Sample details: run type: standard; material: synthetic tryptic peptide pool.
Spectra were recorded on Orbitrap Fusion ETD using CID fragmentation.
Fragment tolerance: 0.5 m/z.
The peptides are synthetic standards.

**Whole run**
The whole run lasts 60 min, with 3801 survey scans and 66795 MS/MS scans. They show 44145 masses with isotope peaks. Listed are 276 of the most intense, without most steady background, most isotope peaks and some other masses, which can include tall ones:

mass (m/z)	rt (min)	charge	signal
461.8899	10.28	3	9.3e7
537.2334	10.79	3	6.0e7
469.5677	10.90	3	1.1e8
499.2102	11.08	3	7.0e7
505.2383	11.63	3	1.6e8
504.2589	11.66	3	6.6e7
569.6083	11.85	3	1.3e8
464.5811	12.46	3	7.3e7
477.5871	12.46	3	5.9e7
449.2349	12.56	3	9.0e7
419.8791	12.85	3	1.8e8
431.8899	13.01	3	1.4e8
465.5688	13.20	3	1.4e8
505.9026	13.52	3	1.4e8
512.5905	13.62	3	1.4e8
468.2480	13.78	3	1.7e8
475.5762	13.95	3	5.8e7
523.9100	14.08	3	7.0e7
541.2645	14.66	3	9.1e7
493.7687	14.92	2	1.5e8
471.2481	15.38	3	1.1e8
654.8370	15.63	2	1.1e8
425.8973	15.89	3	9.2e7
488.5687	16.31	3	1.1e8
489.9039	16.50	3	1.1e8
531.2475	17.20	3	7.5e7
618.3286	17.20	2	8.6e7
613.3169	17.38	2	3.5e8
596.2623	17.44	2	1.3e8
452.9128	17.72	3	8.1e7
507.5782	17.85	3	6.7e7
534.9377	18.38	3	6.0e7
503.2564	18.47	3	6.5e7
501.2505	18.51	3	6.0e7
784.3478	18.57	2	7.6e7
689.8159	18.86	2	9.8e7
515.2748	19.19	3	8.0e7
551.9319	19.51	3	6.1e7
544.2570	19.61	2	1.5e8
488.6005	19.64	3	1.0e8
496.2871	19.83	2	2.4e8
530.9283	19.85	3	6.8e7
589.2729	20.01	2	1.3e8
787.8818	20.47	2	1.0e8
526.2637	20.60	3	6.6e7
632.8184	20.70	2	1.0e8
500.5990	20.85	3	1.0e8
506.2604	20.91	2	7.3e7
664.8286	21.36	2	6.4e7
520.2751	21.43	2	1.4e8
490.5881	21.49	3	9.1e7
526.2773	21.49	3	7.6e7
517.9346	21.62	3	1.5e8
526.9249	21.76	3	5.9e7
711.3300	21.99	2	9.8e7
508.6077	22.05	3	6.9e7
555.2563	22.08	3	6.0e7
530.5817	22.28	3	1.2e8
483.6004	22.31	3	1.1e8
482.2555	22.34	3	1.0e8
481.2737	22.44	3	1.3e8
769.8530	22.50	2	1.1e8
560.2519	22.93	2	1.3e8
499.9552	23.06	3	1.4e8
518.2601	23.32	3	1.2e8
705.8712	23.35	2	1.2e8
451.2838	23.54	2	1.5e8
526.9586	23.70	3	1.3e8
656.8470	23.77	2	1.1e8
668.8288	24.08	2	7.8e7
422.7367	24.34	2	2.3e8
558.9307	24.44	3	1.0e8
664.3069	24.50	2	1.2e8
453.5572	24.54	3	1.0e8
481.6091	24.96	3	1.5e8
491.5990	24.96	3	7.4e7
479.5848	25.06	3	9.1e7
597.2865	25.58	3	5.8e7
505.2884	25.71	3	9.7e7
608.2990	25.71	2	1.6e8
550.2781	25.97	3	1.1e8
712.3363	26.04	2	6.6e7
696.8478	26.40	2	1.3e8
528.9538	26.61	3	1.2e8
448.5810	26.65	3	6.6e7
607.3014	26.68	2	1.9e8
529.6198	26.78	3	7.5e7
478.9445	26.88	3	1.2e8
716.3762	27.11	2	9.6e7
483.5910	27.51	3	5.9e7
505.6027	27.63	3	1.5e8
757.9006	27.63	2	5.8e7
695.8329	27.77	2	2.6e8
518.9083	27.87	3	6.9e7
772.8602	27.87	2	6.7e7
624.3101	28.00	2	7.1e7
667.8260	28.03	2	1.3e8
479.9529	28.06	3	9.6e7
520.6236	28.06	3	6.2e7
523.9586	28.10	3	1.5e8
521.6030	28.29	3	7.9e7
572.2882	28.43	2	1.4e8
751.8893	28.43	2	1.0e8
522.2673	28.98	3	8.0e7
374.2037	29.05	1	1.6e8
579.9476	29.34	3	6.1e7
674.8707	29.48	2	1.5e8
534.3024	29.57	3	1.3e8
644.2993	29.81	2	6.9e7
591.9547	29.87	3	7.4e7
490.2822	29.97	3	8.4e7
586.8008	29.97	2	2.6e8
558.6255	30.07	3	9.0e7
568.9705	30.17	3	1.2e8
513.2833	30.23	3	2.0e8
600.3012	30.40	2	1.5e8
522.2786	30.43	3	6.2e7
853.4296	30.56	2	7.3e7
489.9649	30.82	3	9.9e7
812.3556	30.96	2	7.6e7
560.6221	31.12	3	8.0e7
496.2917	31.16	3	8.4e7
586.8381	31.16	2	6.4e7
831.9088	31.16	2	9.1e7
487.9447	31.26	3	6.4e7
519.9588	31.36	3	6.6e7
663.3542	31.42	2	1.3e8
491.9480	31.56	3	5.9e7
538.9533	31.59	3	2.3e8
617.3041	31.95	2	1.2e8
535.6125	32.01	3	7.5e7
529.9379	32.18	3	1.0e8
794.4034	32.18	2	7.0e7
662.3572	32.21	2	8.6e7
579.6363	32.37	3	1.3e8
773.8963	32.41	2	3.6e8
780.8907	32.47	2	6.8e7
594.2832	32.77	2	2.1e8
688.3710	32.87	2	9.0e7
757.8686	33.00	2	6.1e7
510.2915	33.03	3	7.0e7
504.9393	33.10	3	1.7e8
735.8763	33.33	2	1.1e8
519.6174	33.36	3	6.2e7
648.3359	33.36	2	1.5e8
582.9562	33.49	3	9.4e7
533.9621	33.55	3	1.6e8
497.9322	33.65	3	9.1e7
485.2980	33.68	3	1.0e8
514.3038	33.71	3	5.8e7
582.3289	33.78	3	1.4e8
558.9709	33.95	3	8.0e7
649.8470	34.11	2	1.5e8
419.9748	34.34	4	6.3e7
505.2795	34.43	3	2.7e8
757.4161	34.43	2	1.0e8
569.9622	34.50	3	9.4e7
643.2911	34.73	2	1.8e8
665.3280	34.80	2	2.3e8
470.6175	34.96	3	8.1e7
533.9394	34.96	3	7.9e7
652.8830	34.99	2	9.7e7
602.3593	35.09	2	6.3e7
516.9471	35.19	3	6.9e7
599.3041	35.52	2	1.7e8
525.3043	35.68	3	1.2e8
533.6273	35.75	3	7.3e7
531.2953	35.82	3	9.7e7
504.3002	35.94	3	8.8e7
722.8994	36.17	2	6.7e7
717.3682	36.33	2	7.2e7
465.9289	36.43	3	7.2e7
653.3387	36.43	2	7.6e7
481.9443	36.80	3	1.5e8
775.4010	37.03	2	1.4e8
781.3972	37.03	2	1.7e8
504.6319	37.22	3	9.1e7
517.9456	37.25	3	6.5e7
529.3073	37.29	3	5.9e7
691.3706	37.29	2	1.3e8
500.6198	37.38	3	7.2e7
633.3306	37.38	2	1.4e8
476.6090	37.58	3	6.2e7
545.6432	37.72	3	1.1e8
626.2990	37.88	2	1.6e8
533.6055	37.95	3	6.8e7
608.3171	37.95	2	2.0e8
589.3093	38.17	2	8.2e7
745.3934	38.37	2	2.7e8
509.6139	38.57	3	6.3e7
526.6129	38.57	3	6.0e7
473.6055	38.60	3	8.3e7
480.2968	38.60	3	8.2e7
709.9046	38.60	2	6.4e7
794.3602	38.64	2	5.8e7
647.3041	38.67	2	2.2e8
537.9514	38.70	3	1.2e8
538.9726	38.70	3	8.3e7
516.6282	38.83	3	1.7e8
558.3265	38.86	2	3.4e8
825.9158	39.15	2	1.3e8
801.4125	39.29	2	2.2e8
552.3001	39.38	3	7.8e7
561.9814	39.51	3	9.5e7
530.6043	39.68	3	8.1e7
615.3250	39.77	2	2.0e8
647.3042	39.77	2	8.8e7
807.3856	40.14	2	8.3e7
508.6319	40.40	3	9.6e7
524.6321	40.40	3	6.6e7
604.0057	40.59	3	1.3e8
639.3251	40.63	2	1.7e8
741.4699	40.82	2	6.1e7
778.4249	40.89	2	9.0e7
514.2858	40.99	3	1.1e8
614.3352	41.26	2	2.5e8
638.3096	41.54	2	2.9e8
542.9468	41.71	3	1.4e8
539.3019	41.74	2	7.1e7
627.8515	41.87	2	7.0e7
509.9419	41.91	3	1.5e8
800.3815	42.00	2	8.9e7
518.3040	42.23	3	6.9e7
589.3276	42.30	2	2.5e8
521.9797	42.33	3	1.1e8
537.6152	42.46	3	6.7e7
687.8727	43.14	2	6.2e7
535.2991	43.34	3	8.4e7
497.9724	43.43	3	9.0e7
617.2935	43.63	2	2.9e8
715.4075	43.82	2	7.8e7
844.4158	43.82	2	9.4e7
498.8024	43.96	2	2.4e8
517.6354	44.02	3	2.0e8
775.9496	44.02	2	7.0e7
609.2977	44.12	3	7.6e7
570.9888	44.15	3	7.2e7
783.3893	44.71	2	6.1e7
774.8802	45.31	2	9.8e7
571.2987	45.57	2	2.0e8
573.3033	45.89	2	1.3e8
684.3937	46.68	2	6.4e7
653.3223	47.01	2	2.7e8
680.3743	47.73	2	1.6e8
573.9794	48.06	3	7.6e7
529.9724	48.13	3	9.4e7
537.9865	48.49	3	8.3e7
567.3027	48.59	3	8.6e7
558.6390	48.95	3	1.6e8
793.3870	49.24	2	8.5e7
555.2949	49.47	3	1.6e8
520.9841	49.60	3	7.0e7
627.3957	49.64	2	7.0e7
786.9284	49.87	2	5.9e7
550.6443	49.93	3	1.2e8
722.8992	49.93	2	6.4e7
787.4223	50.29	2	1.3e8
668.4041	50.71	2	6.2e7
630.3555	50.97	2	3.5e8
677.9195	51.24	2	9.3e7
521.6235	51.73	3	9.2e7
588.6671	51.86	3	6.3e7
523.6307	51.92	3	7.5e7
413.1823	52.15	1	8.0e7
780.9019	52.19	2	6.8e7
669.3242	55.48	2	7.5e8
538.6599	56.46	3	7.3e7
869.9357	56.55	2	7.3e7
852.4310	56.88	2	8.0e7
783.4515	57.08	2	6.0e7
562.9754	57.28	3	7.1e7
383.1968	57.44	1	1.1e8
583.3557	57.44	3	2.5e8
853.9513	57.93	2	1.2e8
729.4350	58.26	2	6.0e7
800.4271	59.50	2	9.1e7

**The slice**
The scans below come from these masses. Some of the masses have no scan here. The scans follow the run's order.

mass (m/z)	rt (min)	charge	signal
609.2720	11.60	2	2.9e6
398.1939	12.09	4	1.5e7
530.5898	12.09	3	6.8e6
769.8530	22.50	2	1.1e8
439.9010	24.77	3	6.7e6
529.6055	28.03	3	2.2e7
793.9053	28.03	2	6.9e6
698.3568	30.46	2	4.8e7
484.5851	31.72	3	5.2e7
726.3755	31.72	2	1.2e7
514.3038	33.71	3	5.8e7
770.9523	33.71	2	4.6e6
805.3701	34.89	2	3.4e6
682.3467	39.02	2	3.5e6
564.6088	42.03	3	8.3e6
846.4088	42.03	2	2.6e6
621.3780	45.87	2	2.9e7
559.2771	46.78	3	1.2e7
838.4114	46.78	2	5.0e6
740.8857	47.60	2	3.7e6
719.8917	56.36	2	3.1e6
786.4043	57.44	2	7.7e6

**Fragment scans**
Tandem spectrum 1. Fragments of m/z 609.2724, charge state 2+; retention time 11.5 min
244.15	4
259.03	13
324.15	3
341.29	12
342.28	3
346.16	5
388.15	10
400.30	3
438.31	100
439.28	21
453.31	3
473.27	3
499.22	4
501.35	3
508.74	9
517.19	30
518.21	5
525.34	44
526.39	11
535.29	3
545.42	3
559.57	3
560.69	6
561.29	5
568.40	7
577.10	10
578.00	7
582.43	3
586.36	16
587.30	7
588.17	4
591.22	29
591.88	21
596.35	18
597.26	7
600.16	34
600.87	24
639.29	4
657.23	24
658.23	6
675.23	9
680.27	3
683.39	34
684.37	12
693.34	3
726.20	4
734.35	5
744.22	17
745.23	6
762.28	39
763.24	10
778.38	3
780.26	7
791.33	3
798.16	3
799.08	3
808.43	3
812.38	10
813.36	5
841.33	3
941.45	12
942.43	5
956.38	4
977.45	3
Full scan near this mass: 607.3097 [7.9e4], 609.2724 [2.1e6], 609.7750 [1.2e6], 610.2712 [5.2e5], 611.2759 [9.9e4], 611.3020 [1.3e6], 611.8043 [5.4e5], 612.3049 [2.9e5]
Matched peaks: {"y4": 438.31, "y5": 525.34, "b7-18": 762.28, "precursor-18^2+": 600.16, "y7": 683.39, "b4-18": 517.19, "y4 iso1": 439.28, "y6": 596.35, "b2-18": 259.03, "y7 iso1": 684.37, "y9": 941.45, "y3": 341.29, "y5 iso1": 526.39, "b3-18": 388.15, "y8": 812.38, "b7-18 iso1": 763.24, "b6-18": 675.23, "b7": 780.26, "y6 iso1": 597.26, "y9 iso1": 942.43, "y8 iso1": 813.36, "b9-18": 956.38, "y2": 244.15, "y3-17": 324.15, "b6": 693.34, "b4": 535.29}
Top hit: EM(ox)EESASPPPK
How sure: confident

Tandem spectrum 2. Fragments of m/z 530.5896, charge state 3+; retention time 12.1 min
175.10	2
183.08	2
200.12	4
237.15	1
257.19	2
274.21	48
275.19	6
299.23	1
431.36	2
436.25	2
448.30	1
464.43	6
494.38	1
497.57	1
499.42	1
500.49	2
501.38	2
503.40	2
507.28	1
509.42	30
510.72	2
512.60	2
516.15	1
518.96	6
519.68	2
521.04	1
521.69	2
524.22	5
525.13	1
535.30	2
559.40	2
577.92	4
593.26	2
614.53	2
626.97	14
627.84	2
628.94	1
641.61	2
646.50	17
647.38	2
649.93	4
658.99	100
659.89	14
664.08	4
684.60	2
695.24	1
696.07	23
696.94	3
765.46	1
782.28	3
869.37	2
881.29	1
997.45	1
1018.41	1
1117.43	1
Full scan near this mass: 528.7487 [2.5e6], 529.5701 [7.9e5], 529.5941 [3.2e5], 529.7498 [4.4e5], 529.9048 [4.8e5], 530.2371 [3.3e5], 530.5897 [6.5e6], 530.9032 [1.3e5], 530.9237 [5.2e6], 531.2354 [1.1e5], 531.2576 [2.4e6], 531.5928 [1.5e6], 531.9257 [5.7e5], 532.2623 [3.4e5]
Matched peaks: {"b12^2+": 658.99, "y2": 274.21, "y12^2+": 696.07, "y11^2+": 646.50, "y12^3+": 464.43, "b2": 200.12, "y10^2+": 577.92, "b12-18^2+": 649.93, "b7": 782.28, "y5": 593.26, "y1": 175.10, "b2-17": 183.08}
Top hit: AQVHVC(cam)SSKM(ox)GDVR
How sure: confident

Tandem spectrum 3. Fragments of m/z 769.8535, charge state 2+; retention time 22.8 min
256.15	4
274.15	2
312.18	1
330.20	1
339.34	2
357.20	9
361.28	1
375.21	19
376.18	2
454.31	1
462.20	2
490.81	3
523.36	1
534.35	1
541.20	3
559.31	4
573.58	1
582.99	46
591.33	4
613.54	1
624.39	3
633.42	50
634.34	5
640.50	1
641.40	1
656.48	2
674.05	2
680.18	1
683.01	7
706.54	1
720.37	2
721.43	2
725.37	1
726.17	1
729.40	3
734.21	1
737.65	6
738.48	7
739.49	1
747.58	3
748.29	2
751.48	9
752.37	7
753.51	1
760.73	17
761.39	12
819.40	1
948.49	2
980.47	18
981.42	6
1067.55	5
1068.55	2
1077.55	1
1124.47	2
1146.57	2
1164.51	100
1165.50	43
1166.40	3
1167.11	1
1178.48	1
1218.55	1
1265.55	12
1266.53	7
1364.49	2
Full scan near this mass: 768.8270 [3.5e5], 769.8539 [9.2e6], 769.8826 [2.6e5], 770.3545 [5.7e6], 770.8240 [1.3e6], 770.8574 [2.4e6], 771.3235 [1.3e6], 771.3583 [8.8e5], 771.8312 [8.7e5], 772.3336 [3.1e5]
Matched peaks: {"y10": 1164.51, "y11^2+": 633.42, "y10^2+": 582.99, "y10 iso1": 1165.50, "b4": 375.21, "y8": 980.47, "precursor-18^2+": 760.73, "y11": 1265.55, "b4-18": 357.20, "y12^2+": 683.01, "y11 iso1": 1266.53, "y8 iso1": 981.42, "y9": 1067.55, "b3-18": 256.15, "b6": 559.31, "y5": 591.33, "y8^2+": 490.81, "b6-18": 541.20, "y11-18^2+": 624.39, "b4 iso1": 376.18, "y10-18": 1146.57, "y6": 720.37, "b7": 656.48, "y4": 462.20, "y9 iso1": 1068.55, "b9": 948.49, "b10": 1077.55, "b8": 819.40}
Top hit: SSVTPSPYEETGER
How sure: confident

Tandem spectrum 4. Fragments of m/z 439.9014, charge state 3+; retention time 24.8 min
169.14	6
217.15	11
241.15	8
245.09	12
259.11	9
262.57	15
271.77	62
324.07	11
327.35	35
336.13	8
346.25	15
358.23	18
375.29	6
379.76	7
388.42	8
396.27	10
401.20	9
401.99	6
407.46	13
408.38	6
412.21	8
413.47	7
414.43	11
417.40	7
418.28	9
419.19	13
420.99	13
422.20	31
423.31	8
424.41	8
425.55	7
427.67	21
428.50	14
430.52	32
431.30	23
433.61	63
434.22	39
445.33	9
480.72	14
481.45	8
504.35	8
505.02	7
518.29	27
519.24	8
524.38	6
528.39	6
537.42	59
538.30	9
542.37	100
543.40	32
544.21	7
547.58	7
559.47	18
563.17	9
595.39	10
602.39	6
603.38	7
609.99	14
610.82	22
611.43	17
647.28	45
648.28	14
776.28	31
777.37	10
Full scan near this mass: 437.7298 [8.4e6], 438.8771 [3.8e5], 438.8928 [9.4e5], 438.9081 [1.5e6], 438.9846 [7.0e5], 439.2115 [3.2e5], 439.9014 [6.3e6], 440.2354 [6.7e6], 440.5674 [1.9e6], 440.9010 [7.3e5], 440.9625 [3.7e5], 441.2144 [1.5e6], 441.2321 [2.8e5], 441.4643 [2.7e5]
Matched peaks: {"y5": 542.37, "y5^2+": 271.77, "y9^2+": 537.42, "b5": 647.28, "precursor-18^3+": 434.22, "y5 iso1": 543.40, "b6": 776.28, "b4": 518.29, "y10^2+": 610.82, "b3": 358.23, "y3": 346.25, "b5 iso1": 648.28, "y8^2+": 480.72, "b2": 245.09, "a2": 217.15, "b5^2+": 324.07, "b6 iso1": 777.37, "y7^2+": 401.20, "y4": 445.33, "y6^2+": 336.13, "b4 iso1": 519.24, "b6-18^2+": 379.76, "y9-18^2+": 528.39}
Top hit: PFIC(cam)EEPVAKK
How sure: confident

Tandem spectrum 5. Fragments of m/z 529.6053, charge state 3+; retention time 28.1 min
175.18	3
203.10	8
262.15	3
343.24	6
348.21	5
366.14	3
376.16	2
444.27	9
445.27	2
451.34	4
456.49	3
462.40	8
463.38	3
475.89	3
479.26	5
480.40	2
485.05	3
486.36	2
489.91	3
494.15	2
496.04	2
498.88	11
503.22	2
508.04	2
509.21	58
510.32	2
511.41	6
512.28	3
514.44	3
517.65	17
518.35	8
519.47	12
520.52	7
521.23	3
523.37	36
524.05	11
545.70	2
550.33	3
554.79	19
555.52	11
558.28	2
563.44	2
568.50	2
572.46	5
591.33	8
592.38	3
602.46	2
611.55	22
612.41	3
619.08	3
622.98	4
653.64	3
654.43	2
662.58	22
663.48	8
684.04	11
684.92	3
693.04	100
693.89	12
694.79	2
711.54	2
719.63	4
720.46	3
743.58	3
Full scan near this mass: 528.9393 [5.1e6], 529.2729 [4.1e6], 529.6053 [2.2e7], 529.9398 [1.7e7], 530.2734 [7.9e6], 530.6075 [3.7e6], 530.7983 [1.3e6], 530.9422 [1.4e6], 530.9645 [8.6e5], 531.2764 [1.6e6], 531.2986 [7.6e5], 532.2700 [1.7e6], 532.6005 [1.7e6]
Matched peaks: {"y12^2+": 693.04, "y11^2+": 611.55, "y10^2+": 554.79, "y9^2+": 519.47, "b9^2+": 498.88, "y12-18^2+": 684.04, "y4": 444.27, "b2": 203.10, "y12^3+": 462.40, "y5": 591.33, "y3": 343.24, "b10^2+": 572.46, "b3-18": 348.21, "b4": 479.26, "b11^2+": 622.98, "y8^2+": 475.89, "y13^2+": 743.58, "b3": 366.14, "b5": 550.33, "y5 iso1": 592.38, "y4 iso1": 445.27, "b4 iso1": 480.40}
Top hit: TTYLASC(cam)KAFTPAR
How sure: confident

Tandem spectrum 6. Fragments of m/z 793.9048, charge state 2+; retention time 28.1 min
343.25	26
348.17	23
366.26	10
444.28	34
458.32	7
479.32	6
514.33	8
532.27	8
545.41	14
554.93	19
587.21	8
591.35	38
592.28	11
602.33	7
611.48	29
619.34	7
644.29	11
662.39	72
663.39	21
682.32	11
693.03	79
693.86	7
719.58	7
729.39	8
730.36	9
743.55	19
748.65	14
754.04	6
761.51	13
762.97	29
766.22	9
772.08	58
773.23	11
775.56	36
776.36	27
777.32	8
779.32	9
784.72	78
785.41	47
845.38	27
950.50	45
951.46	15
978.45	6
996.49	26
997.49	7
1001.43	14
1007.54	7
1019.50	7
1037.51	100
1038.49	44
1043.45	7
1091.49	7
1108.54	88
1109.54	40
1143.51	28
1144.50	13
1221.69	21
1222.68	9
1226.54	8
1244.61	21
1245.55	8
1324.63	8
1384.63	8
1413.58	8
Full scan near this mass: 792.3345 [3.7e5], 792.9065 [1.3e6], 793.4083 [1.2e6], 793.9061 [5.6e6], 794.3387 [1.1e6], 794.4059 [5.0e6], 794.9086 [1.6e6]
The same neutral mass as scan 5, at another charge and at about the same time. The peaks in common include that scan's b4, y3, y4, y5, y10^2+, y11^2+, y12^2+ and y13^2+.
Matched peaks: {"y9": 1037.51, "y10": 1108.54, "y12^2+": 693.03, "precursor-18^2+": 784.72, "y6": 662.39, "y8": 950.50, "y9 iso1": 1038.49, "y10 iso1": 1109.54, "y5": 591.35, "y4": 444.28, "y11^2+": 611.48, "b10": 1143.51, "b9": 996.49, "y3": 343.25, "b3-18": 348.17, "b11": 1244.61, "y11": 1221.69, "y6 iso1": 663.39, "y13^2+": 743.55, "y10^2+": 554.93, "y8 iso1": 951.46, "b10 iso1": 1144.50, "y5 iso1": 592.28, "y6-18": 644.29, "b3": 366.26, "b7-18": 779.32, "y11 iso1": 1222.68, "b5-18": 532.27, "y12": 1384.63, "b12-17": 1324.63, "b11-18": 1226.54, "b11 iso1": 1245.55, "b9 iso1": 997.49, "b6-18": 619.34, "y10-17": 1091.49, "y11-18^2+": 602.33, "y9-18": 1019.50, "b4": 479.32, "b9-18": 978.45}
Top hit: TTYLASC(cam)KAFTPAR
How sure: confident

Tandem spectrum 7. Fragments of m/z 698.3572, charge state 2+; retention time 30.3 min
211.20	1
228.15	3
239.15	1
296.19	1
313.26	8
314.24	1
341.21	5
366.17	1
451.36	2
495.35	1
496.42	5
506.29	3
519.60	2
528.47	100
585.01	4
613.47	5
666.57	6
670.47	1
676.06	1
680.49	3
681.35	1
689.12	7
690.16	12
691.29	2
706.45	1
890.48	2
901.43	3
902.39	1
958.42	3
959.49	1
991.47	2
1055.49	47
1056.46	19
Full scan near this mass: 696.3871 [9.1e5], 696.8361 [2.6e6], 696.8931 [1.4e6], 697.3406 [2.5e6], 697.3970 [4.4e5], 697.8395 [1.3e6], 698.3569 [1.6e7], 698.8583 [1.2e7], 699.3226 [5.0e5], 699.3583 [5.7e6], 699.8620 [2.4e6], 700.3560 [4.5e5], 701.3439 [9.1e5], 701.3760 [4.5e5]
Matched peaks: {"y10^2+": 528.47, "y10": 1055.49, "y10 iso1": 1056.46, "a4": 313.26, "y12^2+": 613.47, "b4": 341.21, "y11^2+": 585.01, "y8": 901.43, "b3": 228.15, "y4": 506.29, "y9": 958.42, "y8^2+": 451.36, "b10": 890.48, "y8 iso1": 902.39}
Top hit: GIGLPGPNPSPM(ox)SR
How sure: confident

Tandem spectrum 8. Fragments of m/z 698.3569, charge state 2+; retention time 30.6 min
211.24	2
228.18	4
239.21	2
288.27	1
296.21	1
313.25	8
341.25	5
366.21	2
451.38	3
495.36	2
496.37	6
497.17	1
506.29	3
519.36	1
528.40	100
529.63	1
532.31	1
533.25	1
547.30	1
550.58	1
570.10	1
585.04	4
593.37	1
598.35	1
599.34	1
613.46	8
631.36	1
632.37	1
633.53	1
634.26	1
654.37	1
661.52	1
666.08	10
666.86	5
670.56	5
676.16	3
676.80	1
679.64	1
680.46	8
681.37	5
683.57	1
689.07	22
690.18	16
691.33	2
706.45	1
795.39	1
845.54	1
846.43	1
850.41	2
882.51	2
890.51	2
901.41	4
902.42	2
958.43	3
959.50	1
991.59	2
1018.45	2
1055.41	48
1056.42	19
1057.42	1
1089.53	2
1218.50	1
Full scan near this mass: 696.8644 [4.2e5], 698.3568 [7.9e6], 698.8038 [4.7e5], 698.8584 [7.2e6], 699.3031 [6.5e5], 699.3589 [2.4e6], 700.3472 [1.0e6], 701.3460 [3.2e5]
Same precursor as scan 7 and at about the same time. Shared peaks include scan 7's y4, y8, y8^2+, y9, y10, y10^2+, y11^2+ and y12^2+.
Matched peaks: {"y10^2+": 528.40, "y10": 1055.41, "precursor-18^2+": 689.07, "y10 iso1": 1056.42, "a4": 313.25, "y12^2+": 613.46, "b4": 341.25, "y11^2+": 585.04, "b3": 228.18, "y8": 901.41, "y9": 958.43, "y4": 506.29, "y8^2+": 451.38, "b6": 495.36, "y8 iso1": 902.42, "y9 iso1": 959.50}
Top hit: GIGLPGPNPSPM(ox)SR
How sure: confident

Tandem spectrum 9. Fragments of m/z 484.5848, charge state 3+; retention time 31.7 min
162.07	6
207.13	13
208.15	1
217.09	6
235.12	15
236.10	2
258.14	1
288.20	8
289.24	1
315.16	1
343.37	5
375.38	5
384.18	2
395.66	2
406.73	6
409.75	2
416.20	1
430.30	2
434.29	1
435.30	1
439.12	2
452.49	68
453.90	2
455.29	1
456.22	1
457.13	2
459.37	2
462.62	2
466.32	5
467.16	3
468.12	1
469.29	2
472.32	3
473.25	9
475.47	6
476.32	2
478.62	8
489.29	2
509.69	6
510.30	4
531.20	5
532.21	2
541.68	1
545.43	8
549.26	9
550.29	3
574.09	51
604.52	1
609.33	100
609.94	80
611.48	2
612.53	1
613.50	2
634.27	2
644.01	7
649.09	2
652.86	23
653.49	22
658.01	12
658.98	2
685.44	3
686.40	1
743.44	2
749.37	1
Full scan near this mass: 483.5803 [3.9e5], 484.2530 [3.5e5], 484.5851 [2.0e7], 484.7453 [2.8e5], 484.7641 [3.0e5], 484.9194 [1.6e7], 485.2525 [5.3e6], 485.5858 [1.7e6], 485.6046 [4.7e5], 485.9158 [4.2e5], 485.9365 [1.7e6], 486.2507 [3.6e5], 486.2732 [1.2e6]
Matched peaks: {"y12^2+": 609.33, "y8^2+": 452.49, "y11^2+": 574.09, "y13^2+": 652.86, "b2": 235.12, "a2": 207.13, "b6": 549.26, "precursor-18^3+": 478.62, "y10^2+": 545.43, "b3-18": 288.20, "b2-18": 217.09, "b6-18": 531.20, "y3": 343.37, "b6 iso1": 550.29, "y7^2+": 395.66, "b8^2+": 409.75, "b6-18 iso1": 532.21}
Top hit: FSAGADIRGFSAPR
How sure: confident

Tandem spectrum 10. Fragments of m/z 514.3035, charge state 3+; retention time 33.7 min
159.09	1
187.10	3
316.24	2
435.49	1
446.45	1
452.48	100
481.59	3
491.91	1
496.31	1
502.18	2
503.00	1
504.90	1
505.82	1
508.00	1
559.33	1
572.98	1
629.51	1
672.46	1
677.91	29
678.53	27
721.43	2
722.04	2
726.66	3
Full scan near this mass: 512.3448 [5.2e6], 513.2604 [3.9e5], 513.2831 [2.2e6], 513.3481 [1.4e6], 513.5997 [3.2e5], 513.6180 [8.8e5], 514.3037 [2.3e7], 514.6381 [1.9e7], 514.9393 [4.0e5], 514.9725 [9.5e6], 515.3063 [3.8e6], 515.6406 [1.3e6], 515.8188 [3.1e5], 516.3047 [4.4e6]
Matched peaks: {"y12^3+": 452.48, "y12^2+": 677.91, "b2": 187.10, "y13^3+": 481.59, "y13^2+": 721.43}
Top hit: VSPLQKSEIVDVVK
How sure: probable

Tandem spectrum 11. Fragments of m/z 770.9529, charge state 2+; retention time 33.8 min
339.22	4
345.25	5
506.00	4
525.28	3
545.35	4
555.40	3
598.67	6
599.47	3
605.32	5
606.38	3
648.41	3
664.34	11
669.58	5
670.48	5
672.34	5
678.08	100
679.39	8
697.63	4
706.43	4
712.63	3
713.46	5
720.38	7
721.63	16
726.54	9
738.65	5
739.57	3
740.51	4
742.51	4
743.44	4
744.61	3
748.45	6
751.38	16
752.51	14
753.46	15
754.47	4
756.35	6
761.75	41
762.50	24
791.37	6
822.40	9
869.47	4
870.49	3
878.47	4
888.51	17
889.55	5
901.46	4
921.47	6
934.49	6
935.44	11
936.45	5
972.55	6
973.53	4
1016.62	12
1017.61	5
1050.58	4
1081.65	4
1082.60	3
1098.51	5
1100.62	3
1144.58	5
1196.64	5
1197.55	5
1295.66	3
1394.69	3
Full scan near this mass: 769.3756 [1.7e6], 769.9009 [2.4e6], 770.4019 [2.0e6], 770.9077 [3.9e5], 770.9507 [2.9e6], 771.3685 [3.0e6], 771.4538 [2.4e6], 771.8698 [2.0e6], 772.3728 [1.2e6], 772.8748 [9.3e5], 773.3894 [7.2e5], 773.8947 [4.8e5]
Matched peaks: {"y12^2+": 678.08, "precursor-18^2+": 761.75, "y8": 888.51, "y13^2+": 721.63, "y9": 1016.62, "b11": 1196.64, "y6": 672.34, "y8 iso1": 889.55, "y10": 1144.58, "y3": 345.25, "b11 iso1": 1197.55, "y9 iso1": 1017.61, "b10": 1081.65, "b7": 740.51, "b8": 869.47, "b13": 1394.69, "b12": 1295.66, "b10 iso1": 1082.60, "b5": 525.28}
Top hit: VSPLQKSEIVDVVK
How sure: confident

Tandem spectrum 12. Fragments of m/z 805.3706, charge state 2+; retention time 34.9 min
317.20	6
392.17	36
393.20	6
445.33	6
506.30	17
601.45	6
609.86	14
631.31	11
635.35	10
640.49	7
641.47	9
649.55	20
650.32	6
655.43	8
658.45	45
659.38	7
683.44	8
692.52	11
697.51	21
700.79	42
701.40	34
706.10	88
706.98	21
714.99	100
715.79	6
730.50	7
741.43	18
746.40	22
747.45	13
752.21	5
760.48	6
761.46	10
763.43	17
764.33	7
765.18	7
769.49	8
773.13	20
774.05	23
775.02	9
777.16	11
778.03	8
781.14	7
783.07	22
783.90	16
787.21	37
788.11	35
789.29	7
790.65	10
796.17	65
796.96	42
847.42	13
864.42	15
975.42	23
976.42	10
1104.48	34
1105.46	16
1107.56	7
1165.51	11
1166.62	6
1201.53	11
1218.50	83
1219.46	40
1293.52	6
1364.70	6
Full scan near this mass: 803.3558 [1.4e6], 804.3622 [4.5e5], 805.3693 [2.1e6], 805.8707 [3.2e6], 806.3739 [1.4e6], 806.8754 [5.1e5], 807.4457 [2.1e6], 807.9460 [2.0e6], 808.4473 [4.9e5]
Matched peaks: {"b12^2+": 714.99, "b10": 1218.50, "precursor-18^2+": 796.17, "b11^2+": 658.45, "b10 iso1": 1219.46, "y3": 392.17, "b9": 1104.48, "b8": 975.42, "b6": 746.40, "y4": 506.30, "y6": 763.43, "b9 iso1": 1105.46, "y7": 864.42, "b10^2+": 609.86, "b7": 847.42, "b6 iso1": 747.45, "y9": 1165.51, "b5": 631.31, "b10-17": 1201.53, "b8 iso1": 976.42, "y5": 635.35, "y6 iso1": 764.33, "y11": 1364.70, "b4": 445.33, "y10": 1293.52, "y9 iso1": 1166.62, "y3 iso1": 393.20, "b3": 317.20}
Top hit: MNAKWDTQENPIY
How sure: confident

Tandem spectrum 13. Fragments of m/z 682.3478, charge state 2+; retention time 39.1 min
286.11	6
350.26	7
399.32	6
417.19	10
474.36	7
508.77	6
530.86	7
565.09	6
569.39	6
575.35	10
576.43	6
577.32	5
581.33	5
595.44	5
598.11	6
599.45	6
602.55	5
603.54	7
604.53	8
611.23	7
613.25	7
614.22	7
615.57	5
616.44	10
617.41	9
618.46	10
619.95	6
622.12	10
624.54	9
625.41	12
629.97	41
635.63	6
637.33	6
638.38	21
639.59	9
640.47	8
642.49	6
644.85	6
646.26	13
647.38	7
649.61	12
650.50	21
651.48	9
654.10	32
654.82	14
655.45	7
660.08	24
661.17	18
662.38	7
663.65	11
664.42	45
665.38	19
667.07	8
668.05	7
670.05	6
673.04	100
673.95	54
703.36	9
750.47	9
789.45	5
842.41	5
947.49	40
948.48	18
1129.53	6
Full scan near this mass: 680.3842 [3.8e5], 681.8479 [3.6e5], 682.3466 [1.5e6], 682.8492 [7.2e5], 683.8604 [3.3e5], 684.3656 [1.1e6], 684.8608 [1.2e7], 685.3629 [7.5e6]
Matched peaks: {"precursor-18^2+": 673.04, "b12^2+ or y12-18^2+": 629.97, "y9": 947.49, "y9 iso1": 948.48, "y6": 646.26, "b4": 417.19, "y5": 575.35, "y7": 703.36, "y10^2+": 530.86, "y9^2+": 474.36, "b4-18": 399.32, "b3-18": 286.11, "b11": 1129.53, "b9-18": 842.41, "y11^2+": 595.44, "b8": 789.45}
Top hit: SSELPFGAARLES
How sure: confident

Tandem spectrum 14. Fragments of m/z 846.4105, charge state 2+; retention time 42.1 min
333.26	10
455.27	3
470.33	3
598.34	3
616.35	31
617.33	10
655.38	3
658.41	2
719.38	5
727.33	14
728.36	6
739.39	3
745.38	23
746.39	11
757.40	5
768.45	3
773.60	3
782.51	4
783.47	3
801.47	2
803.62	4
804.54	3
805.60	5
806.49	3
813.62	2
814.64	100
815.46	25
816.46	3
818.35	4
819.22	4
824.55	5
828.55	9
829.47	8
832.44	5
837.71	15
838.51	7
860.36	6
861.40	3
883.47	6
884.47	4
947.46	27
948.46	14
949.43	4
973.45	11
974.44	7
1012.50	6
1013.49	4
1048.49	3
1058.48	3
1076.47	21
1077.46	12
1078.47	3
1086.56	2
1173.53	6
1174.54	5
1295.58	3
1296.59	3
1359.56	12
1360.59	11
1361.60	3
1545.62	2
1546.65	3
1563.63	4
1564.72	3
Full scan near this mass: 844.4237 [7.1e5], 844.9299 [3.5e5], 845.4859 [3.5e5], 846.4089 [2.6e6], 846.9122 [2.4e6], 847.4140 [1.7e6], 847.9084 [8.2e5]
Matched peaks: {"y5": 616.35, "b8": 947.46, "y6": 745.38, "b9": 1076.47, "precursor-18^2+": 837.71, "b8 iso1": 948.46, "y6-18": 727.33, "b12": 1359.56, "b9 iso1": 1077.46, "y8": 973.45, "b12 iso1": 1360.59, "y6 iso1": 746.39, "y5 iso1": 617.33, "y2": 333.26, "y8 iso1": 974.44, "y7": 860.36, "b6": 719.38, "b7": 832.44, "y13": 1563.63, "y13^2+": 782.51, "a9": 1048.49, "y5-18": 598.34, "y13 iso1": 1564.72, "y13-17": 1546.65, "y7 iso1": 861.40, "b9-18": 1058.48, "y9": 1086.56}
Top hit: KGWM(ox)SILDEPGEWK
How sure: confident

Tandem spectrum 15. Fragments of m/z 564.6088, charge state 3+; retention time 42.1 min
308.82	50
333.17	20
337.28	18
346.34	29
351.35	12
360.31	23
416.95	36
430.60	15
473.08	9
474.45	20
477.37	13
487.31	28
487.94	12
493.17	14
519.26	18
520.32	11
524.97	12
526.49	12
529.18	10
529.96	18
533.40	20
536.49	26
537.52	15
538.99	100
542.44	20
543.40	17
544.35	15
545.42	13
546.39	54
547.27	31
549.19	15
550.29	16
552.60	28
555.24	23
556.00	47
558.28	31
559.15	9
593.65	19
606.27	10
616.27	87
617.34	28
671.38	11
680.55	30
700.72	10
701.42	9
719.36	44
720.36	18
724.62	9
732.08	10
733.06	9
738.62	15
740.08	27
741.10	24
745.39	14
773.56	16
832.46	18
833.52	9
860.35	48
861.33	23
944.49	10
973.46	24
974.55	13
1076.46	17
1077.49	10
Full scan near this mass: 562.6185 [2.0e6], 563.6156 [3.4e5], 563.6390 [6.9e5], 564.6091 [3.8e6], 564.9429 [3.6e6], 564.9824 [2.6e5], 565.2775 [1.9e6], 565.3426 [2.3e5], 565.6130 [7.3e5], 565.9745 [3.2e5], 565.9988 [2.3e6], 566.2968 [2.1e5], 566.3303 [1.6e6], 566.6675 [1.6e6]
Same neutral mass as scan 14, at another charge and at about the same time. Shared peaks include scan 14's b6, b7, b9, y2, y5, y6, y7 and y8.
Matched peaks: {"b9^2+": 538.99, "y5": 616.27, "y5^2+": 308.82, "y7": 860.35, "b6": 719.36, "b7^2+": 416.95, "b12^2+": 680.55, "y8^2+": 487.31, "y5 iso1": 617.34, "y8": 973.46, "b6^2+": 360.31, "y7 iso1": 861.33, "y2": 333.17, "b8^2+": 474.45, "b7": 832.46, "y4 or b4": 519.26, "b6 iso1": 720.36, "b9": 1076.46, "b13^2+ or y13-18^2+": 773.56, "y7^2+": 430.60, "y6": 745.39, "y8 iso1": 974.55, "b5": 606.27, "b9 iso1": 1077.49, "b7 iso1": 833.52}
Top hit: KGWM(ox)SILDEPGEWK
How sure: confident

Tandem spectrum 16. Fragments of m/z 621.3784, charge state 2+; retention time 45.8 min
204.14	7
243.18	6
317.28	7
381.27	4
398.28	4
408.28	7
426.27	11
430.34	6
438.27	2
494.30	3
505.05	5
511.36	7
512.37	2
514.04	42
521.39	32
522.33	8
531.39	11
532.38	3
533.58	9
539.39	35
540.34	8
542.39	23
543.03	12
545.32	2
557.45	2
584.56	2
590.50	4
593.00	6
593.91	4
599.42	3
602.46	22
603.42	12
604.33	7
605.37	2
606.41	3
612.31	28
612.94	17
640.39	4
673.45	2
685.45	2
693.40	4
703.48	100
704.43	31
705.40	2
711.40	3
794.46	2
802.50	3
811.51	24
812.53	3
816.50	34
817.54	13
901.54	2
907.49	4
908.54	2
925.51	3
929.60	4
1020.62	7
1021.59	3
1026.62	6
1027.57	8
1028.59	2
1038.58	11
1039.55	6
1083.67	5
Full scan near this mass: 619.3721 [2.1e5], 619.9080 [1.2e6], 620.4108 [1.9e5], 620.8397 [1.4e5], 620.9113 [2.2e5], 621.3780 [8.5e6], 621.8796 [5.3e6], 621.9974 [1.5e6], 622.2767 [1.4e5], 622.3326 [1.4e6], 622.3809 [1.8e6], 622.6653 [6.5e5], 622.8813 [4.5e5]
Matched peaks: {"y10^2+": 514.04, "y8": 816.50, "y8 iso1": 817.54, "b4": 426.27, "b4-18": 408.28, "y3": 317.28, "y4": 430.34, "y10": 1026.62, "b9-18": 907.49, "a4": 398.28, "y9": 929.60, "b9": 925.51, "b8-18": 794.46}
Top hit: SQPLVSSIIVAK
How sure: confident

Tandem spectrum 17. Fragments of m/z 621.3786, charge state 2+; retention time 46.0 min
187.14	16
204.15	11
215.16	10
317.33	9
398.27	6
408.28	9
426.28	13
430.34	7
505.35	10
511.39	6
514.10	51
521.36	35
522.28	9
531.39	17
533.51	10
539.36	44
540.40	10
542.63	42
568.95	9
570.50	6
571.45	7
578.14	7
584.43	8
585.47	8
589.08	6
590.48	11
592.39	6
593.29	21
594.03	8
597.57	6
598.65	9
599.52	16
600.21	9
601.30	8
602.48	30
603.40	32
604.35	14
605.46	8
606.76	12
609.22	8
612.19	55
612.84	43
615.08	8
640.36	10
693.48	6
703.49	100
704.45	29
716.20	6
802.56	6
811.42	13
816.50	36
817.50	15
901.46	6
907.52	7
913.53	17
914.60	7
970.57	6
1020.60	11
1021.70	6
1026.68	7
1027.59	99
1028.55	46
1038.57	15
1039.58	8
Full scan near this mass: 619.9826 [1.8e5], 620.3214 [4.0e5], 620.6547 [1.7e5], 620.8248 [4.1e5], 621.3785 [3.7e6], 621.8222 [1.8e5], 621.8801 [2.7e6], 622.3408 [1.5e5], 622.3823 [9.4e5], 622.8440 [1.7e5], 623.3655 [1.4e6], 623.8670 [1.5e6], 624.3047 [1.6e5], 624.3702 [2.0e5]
The same precursor as scan 16 and at about the same time. Recurring here: scan 16's b4, y3, y4, y8, y10 and y10^2+.
Matched peaks: {"y10^2+": 514.10, "precursor-18^2+": 612.84, "y8": 816.50, "y8 iso1": 817.50, "b4": 426.28, "y3": 317.33, "b4-18": 408.28, "y10": 1026.68, "y4": 430.34, "b9-18": 907.52, "y11^2+": 578.14, "a4": 398.27}
Top hit: SQPLVSSIIVAK
How sure: probable

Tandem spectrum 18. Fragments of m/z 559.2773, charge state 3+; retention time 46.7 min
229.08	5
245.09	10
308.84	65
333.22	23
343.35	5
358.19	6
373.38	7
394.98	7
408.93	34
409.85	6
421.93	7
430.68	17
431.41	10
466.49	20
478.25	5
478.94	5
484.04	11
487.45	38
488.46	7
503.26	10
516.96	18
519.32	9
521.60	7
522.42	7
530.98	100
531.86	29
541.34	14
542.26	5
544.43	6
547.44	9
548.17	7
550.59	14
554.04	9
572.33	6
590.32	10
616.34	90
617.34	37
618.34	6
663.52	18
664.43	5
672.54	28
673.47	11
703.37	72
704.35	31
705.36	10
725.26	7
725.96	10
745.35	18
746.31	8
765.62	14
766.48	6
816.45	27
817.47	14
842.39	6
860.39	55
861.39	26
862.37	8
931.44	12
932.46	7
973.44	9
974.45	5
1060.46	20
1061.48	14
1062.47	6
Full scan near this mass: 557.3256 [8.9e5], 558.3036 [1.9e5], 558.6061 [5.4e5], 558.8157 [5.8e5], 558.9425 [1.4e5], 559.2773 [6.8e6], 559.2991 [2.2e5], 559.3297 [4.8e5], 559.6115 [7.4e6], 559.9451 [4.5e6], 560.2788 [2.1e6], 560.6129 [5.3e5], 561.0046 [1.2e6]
Against scan 15, this peptide measures about 15.99 Da lighter. Recurring here: scan 15's y2, y5, y5^2+, y6, y7, y7^2+, y8 and y8^2+. Shifted by that mass, divided by the ion's charge: that scan's b5 to 590.32, b6 to 703.37, b7 to 816.45, b7^2+ to 408.93, b8^2+ to 466.49.
Matched peaks: {"b9^2+": 530.98, "y5": 616.34, "b6": 703.37, "y5^2+": 308.84, "y7": 860.39, "y8^2+": 487.45, "y5 iso1": 617.34, "b7^2+": 408.93, "b6 iso1": 704.35, "b12^2+": 672.54, "b7": 816.45, "y7 iso1": 861.39, "y2": 333.22, "b8^2+": 466.49, "b9": 1060.46, "b12-18^2+": 663.52, "y6": 745.35, "y7^2+": 430.68, "b7 iso1": 817.47, "b9 iso1": 1061.48, "b13^2+ or y13-18^2+": 765.62, "b8": 931.44, "b5": 590.32, "b4": 503.26, "y8": 973.44, "y4": 519.32, "y6 iso1": 746.31, "b8 iso1": 932.46, "y6^2+": 373.38, "b5-18": 572.33, "y7-18": 842.39, "y8-18^2+": 478.25, "y8 iso1": 974.45}
Top hit: KGWMSILDEPGEWK
How sure: confident

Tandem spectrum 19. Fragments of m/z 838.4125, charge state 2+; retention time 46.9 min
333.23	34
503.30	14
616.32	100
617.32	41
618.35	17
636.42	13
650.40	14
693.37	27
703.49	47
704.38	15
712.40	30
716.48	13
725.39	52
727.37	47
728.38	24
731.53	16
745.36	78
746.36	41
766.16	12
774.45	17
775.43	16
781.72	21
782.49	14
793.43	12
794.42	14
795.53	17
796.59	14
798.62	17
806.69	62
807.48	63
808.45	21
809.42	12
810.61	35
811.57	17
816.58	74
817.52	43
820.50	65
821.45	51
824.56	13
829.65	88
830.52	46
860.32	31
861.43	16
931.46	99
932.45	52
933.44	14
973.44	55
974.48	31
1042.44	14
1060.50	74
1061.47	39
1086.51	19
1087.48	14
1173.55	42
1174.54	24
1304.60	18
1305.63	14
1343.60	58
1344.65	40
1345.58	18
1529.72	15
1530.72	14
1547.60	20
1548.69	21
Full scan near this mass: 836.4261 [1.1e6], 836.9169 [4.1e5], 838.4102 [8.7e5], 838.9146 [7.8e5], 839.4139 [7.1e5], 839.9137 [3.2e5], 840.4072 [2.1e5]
The same neutral mass as scan 18, at another charge and at about the same time. The peaks in common include that scan's b7, b8, b9, y2, y5, y6, y7 and y8.
Matched peaks: {"y5": 616.32, "b8": 931.46, "precursor-18^2+": 829.65, "y6": 745.36, "b7": 816.58, "b9": 1060.50, "b12": 1343.60, "y8": 973.44, "b8 iso1": 932.45, "b6": 703.49, "b7 iso1": 817.52, "y10": 1173.55, "y6 iso1": 746.36, "y5 iso1": 617.32, "b12 iso1": 1344.65, "b9 iso1": 1061.47, "y2": 333.23, "y7": 860.32, "y8 iso1": 974.48, "y10 iso1": 1174.54, "y13 iso1": 1548.69, "y13": 1547.60, "y9": 1086.51, "y11": 1304.60, "y13^2+": 774.45, "y7 iso1": 861.43, "b6 iso1": 704.38, "b13": 1529.72, "b4": 503.30, "b9-18": 1042.44, "y9 iso1": 1087.48, "y11 iso1": 1305.63}
Top hit: KGWMSILDEPGEWK
How sure: confident

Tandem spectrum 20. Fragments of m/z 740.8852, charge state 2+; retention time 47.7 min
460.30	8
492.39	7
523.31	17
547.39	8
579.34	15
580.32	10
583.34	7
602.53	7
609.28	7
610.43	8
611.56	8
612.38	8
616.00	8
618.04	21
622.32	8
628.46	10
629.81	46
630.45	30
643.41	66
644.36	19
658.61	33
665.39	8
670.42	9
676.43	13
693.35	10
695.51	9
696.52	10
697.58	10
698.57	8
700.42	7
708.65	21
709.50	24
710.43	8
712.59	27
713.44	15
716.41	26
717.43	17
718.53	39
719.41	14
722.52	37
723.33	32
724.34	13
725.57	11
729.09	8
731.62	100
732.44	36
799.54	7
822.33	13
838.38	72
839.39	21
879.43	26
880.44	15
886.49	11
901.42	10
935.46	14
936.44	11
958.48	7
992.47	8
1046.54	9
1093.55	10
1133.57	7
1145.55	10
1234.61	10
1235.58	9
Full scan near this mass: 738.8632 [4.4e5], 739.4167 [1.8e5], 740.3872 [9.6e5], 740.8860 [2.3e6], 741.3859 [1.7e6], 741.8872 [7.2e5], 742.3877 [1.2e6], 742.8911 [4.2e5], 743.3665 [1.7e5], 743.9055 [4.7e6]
Matched peaks: {"precursor-18^2+": 731.62, "b7": 838.38, "y6": 643.41, "b11^2+": 629.81, "b12^2+ or y12-18^2+": 658.61, "b7 iso1": 839.39, "y11^2+": 618.04, "y6 iso1": 644.36, "b8": 935.46, "y8": 886.49, "y11": 1234.61, "b10": 1145.55, "y11 iso1": 1235.58, "y9": 1046.54, "y10": 1133.57, "y7": 799.54}
Top hit: FVTSC(cam)SRPPLLGF
How sure: confident

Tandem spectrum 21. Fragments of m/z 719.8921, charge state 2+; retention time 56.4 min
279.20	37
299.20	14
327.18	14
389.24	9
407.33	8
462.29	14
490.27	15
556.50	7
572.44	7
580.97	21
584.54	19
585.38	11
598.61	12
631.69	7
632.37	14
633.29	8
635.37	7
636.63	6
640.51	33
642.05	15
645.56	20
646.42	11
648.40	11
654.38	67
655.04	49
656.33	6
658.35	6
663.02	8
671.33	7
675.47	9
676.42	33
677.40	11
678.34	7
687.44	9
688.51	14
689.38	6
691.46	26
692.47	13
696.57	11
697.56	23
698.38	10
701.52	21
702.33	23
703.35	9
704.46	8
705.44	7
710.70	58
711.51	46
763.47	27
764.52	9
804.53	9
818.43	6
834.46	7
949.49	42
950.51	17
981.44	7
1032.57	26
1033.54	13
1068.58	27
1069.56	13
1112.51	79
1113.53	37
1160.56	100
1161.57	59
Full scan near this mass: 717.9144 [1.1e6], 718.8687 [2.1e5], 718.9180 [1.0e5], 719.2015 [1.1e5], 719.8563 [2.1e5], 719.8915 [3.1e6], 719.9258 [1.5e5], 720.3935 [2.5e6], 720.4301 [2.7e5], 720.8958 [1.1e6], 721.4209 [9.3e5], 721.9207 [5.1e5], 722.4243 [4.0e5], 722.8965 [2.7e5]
Matched peaks: {"b10": 1160.56, "y8": 1112.51, "b11^2+": 654.38, "b10 iso1": 1161.57, "precursor-18^2+": 710.70, "y7": 949.49, "y2": 279.20, "y8 iso1": 1113.53, "b6": 676.42, "y6": 763.47, "b9": 1032.57, "y11^2+": 691.46, "b10^2+": 580.97, "y7 iso1": 950.51, "b5": 490.27, "y10^2+": 642.05, "a5": 462.29, "a4": 299.20, "b4": 327.18, "b9 iso1": 1033.54, "b6 iso1": 677.40, "a6": 648.40, "y6 iso1": 764.52, "b7": 804.53, "y3-18": 389.24, "y3": 407.33, "y5": 635.37, "b6-18": 658.35}
Top hit: GVGIYWKDLQFL
How sure: confident

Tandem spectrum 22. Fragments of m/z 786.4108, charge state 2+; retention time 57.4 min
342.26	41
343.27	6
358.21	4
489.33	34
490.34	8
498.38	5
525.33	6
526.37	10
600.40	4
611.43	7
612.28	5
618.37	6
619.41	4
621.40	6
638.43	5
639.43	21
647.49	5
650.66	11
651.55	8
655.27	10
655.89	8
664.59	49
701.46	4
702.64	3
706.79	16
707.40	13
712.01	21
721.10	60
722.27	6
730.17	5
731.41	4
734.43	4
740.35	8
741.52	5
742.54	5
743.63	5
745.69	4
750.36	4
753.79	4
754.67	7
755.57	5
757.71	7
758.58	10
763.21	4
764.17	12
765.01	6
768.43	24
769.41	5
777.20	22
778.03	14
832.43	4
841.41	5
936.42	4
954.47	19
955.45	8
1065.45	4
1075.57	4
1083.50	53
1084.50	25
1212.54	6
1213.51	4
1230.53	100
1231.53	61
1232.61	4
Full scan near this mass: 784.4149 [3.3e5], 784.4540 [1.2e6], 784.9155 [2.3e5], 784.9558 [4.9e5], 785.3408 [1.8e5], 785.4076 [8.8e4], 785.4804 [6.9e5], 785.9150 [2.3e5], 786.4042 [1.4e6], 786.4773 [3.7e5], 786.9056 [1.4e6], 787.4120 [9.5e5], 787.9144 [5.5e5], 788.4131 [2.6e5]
Matched peaks: {"b10": 1230.53, "b10 iso1": 1231.53, "b12^2+": 721.10, "b9": 1083.50, "b11^2+": 664.59, "y3": 342.26, "y4": 489.33, "b9 iso1": 1084.50, "precursor-18^2+": 777.20, "b8": 954.47, "y11^2+ or b11-18^2+": 655.27, "b6": 740.35, "y4 iso1": 490.34, "b8 iso1": 955.45, "b10-18": 1212.54, "y5": 618.37, "b6 iso1": 741.52, "b7": 841.41, "y9": 1075.57, "y7": 832.43, "y5-18": 600.40, "b9-18": 1065.45, "b8-18": 936.42}
Top hit: FDSFDKTIEFPIL
How sure: probable

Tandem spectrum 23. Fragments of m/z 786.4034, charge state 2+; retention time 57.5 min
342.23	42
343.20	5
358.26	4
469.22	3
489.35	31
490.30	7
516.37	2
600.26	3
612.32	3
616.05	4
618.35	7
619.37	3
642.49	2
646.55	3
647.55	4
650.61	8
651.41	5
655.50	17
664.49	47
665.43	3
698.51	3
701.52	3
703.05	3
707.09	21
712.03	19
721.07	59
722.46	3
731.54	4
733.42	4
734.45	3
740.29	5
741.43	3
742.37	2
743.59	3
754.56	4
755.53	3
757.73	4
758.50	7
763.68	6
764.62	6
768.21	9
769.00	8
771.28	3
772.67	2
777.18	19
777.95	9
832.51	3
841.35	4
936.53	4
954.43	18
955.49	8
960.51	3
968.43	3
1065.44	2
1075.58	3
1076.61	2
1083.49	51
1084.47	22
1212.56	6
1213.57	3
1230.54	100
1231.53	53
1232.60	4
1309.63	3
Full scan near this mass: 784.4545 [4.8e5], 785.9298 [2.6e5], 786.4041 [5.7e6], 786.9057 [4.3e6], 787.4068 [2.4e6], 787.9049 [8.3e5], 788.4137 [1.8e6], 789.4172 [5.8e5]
Same precursor as scan 22 and at about the same time. The peaks in common include scan 22's b10, b11^2+, b12^2+, y3, y4, y5, y7 and y9.
Matched peaks: {"b10": 1230.54, "b12^2+": 721.07, "b10 iso1": 1231.53, "b9": 1083.49, "b11^2+": 664.49, "y3": 342.23, "y4": 489.35, "b9 iso1": 1084.47, "precursor-18^2+": 777.18, "b12-18^2+": 712.03, "b8": 954.43, "y11^2+": 655.50, "b8 iso1": 955.49, "y4 iso1": 490.30, "y5": 618.35, "b10-18": 1212.56, "b6": 740.29, "y6": 731.54, "b7": 841.35, "b8-18": 936.53, "y7": 832.51, "y5-18": 600.26, "y9": 1075.58, "y8": 960.51, "b5": 612.32, "b6 iso1": 741.43, "a4": 469.22, "y5 iso1": 619.37, "y9 iso1": 1076.61, "b9-18": 1065.44}
Top hit: FDSFDKTIEFPIL
How sure: confident

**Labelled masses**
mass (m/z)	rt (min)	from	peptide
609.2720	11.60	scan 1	EM(ox)EESASPPPK
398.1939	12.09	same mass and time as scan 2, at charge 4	AQVHVC(cam)SSKM(ox)GDVR
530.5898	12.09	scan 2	AQVHVC(cam)SSKM(ox)GDVR
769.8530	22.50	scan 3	SSVTPSPYEETGER
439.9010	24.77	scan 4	PFIC(cam)EEPVAKK
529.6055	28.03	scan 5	TTYLASC(cam)KAFTPAR
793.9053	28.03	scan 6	TTYLASC(cam)KAFTPAR
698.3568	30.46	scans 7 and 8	GIGLPGPNPSPM(ox)SR
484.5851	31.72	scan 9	FSAGADIRGFSAPR
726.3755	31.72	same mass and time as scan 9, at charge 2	FSAGADIRGFSAPR
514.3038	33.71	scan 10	VSPLQKSEIVDVVK
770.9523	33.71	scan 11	VSPLQKSEIVDVVK
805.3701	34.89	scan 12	MNAKWDTQENPIY
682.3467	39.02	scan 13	SSELPFGAARLES
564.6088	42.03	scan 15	KGWM(ox)SILDEPGEWK
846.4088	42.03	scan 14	KGWM(ox)SILDEPGEWK
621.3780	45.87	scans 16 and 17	SQPLVSSIIVAK
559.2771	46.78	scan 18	KGWMSILDEPGEWK
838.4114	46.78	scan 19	KGWMSILDEPGEWK
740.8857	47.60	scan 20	FVTSC(cam)SRPPLLGF
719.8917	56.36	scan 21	GVGIYWKDLQFL
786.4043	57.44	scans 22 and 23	FDSFDKTIEFPIL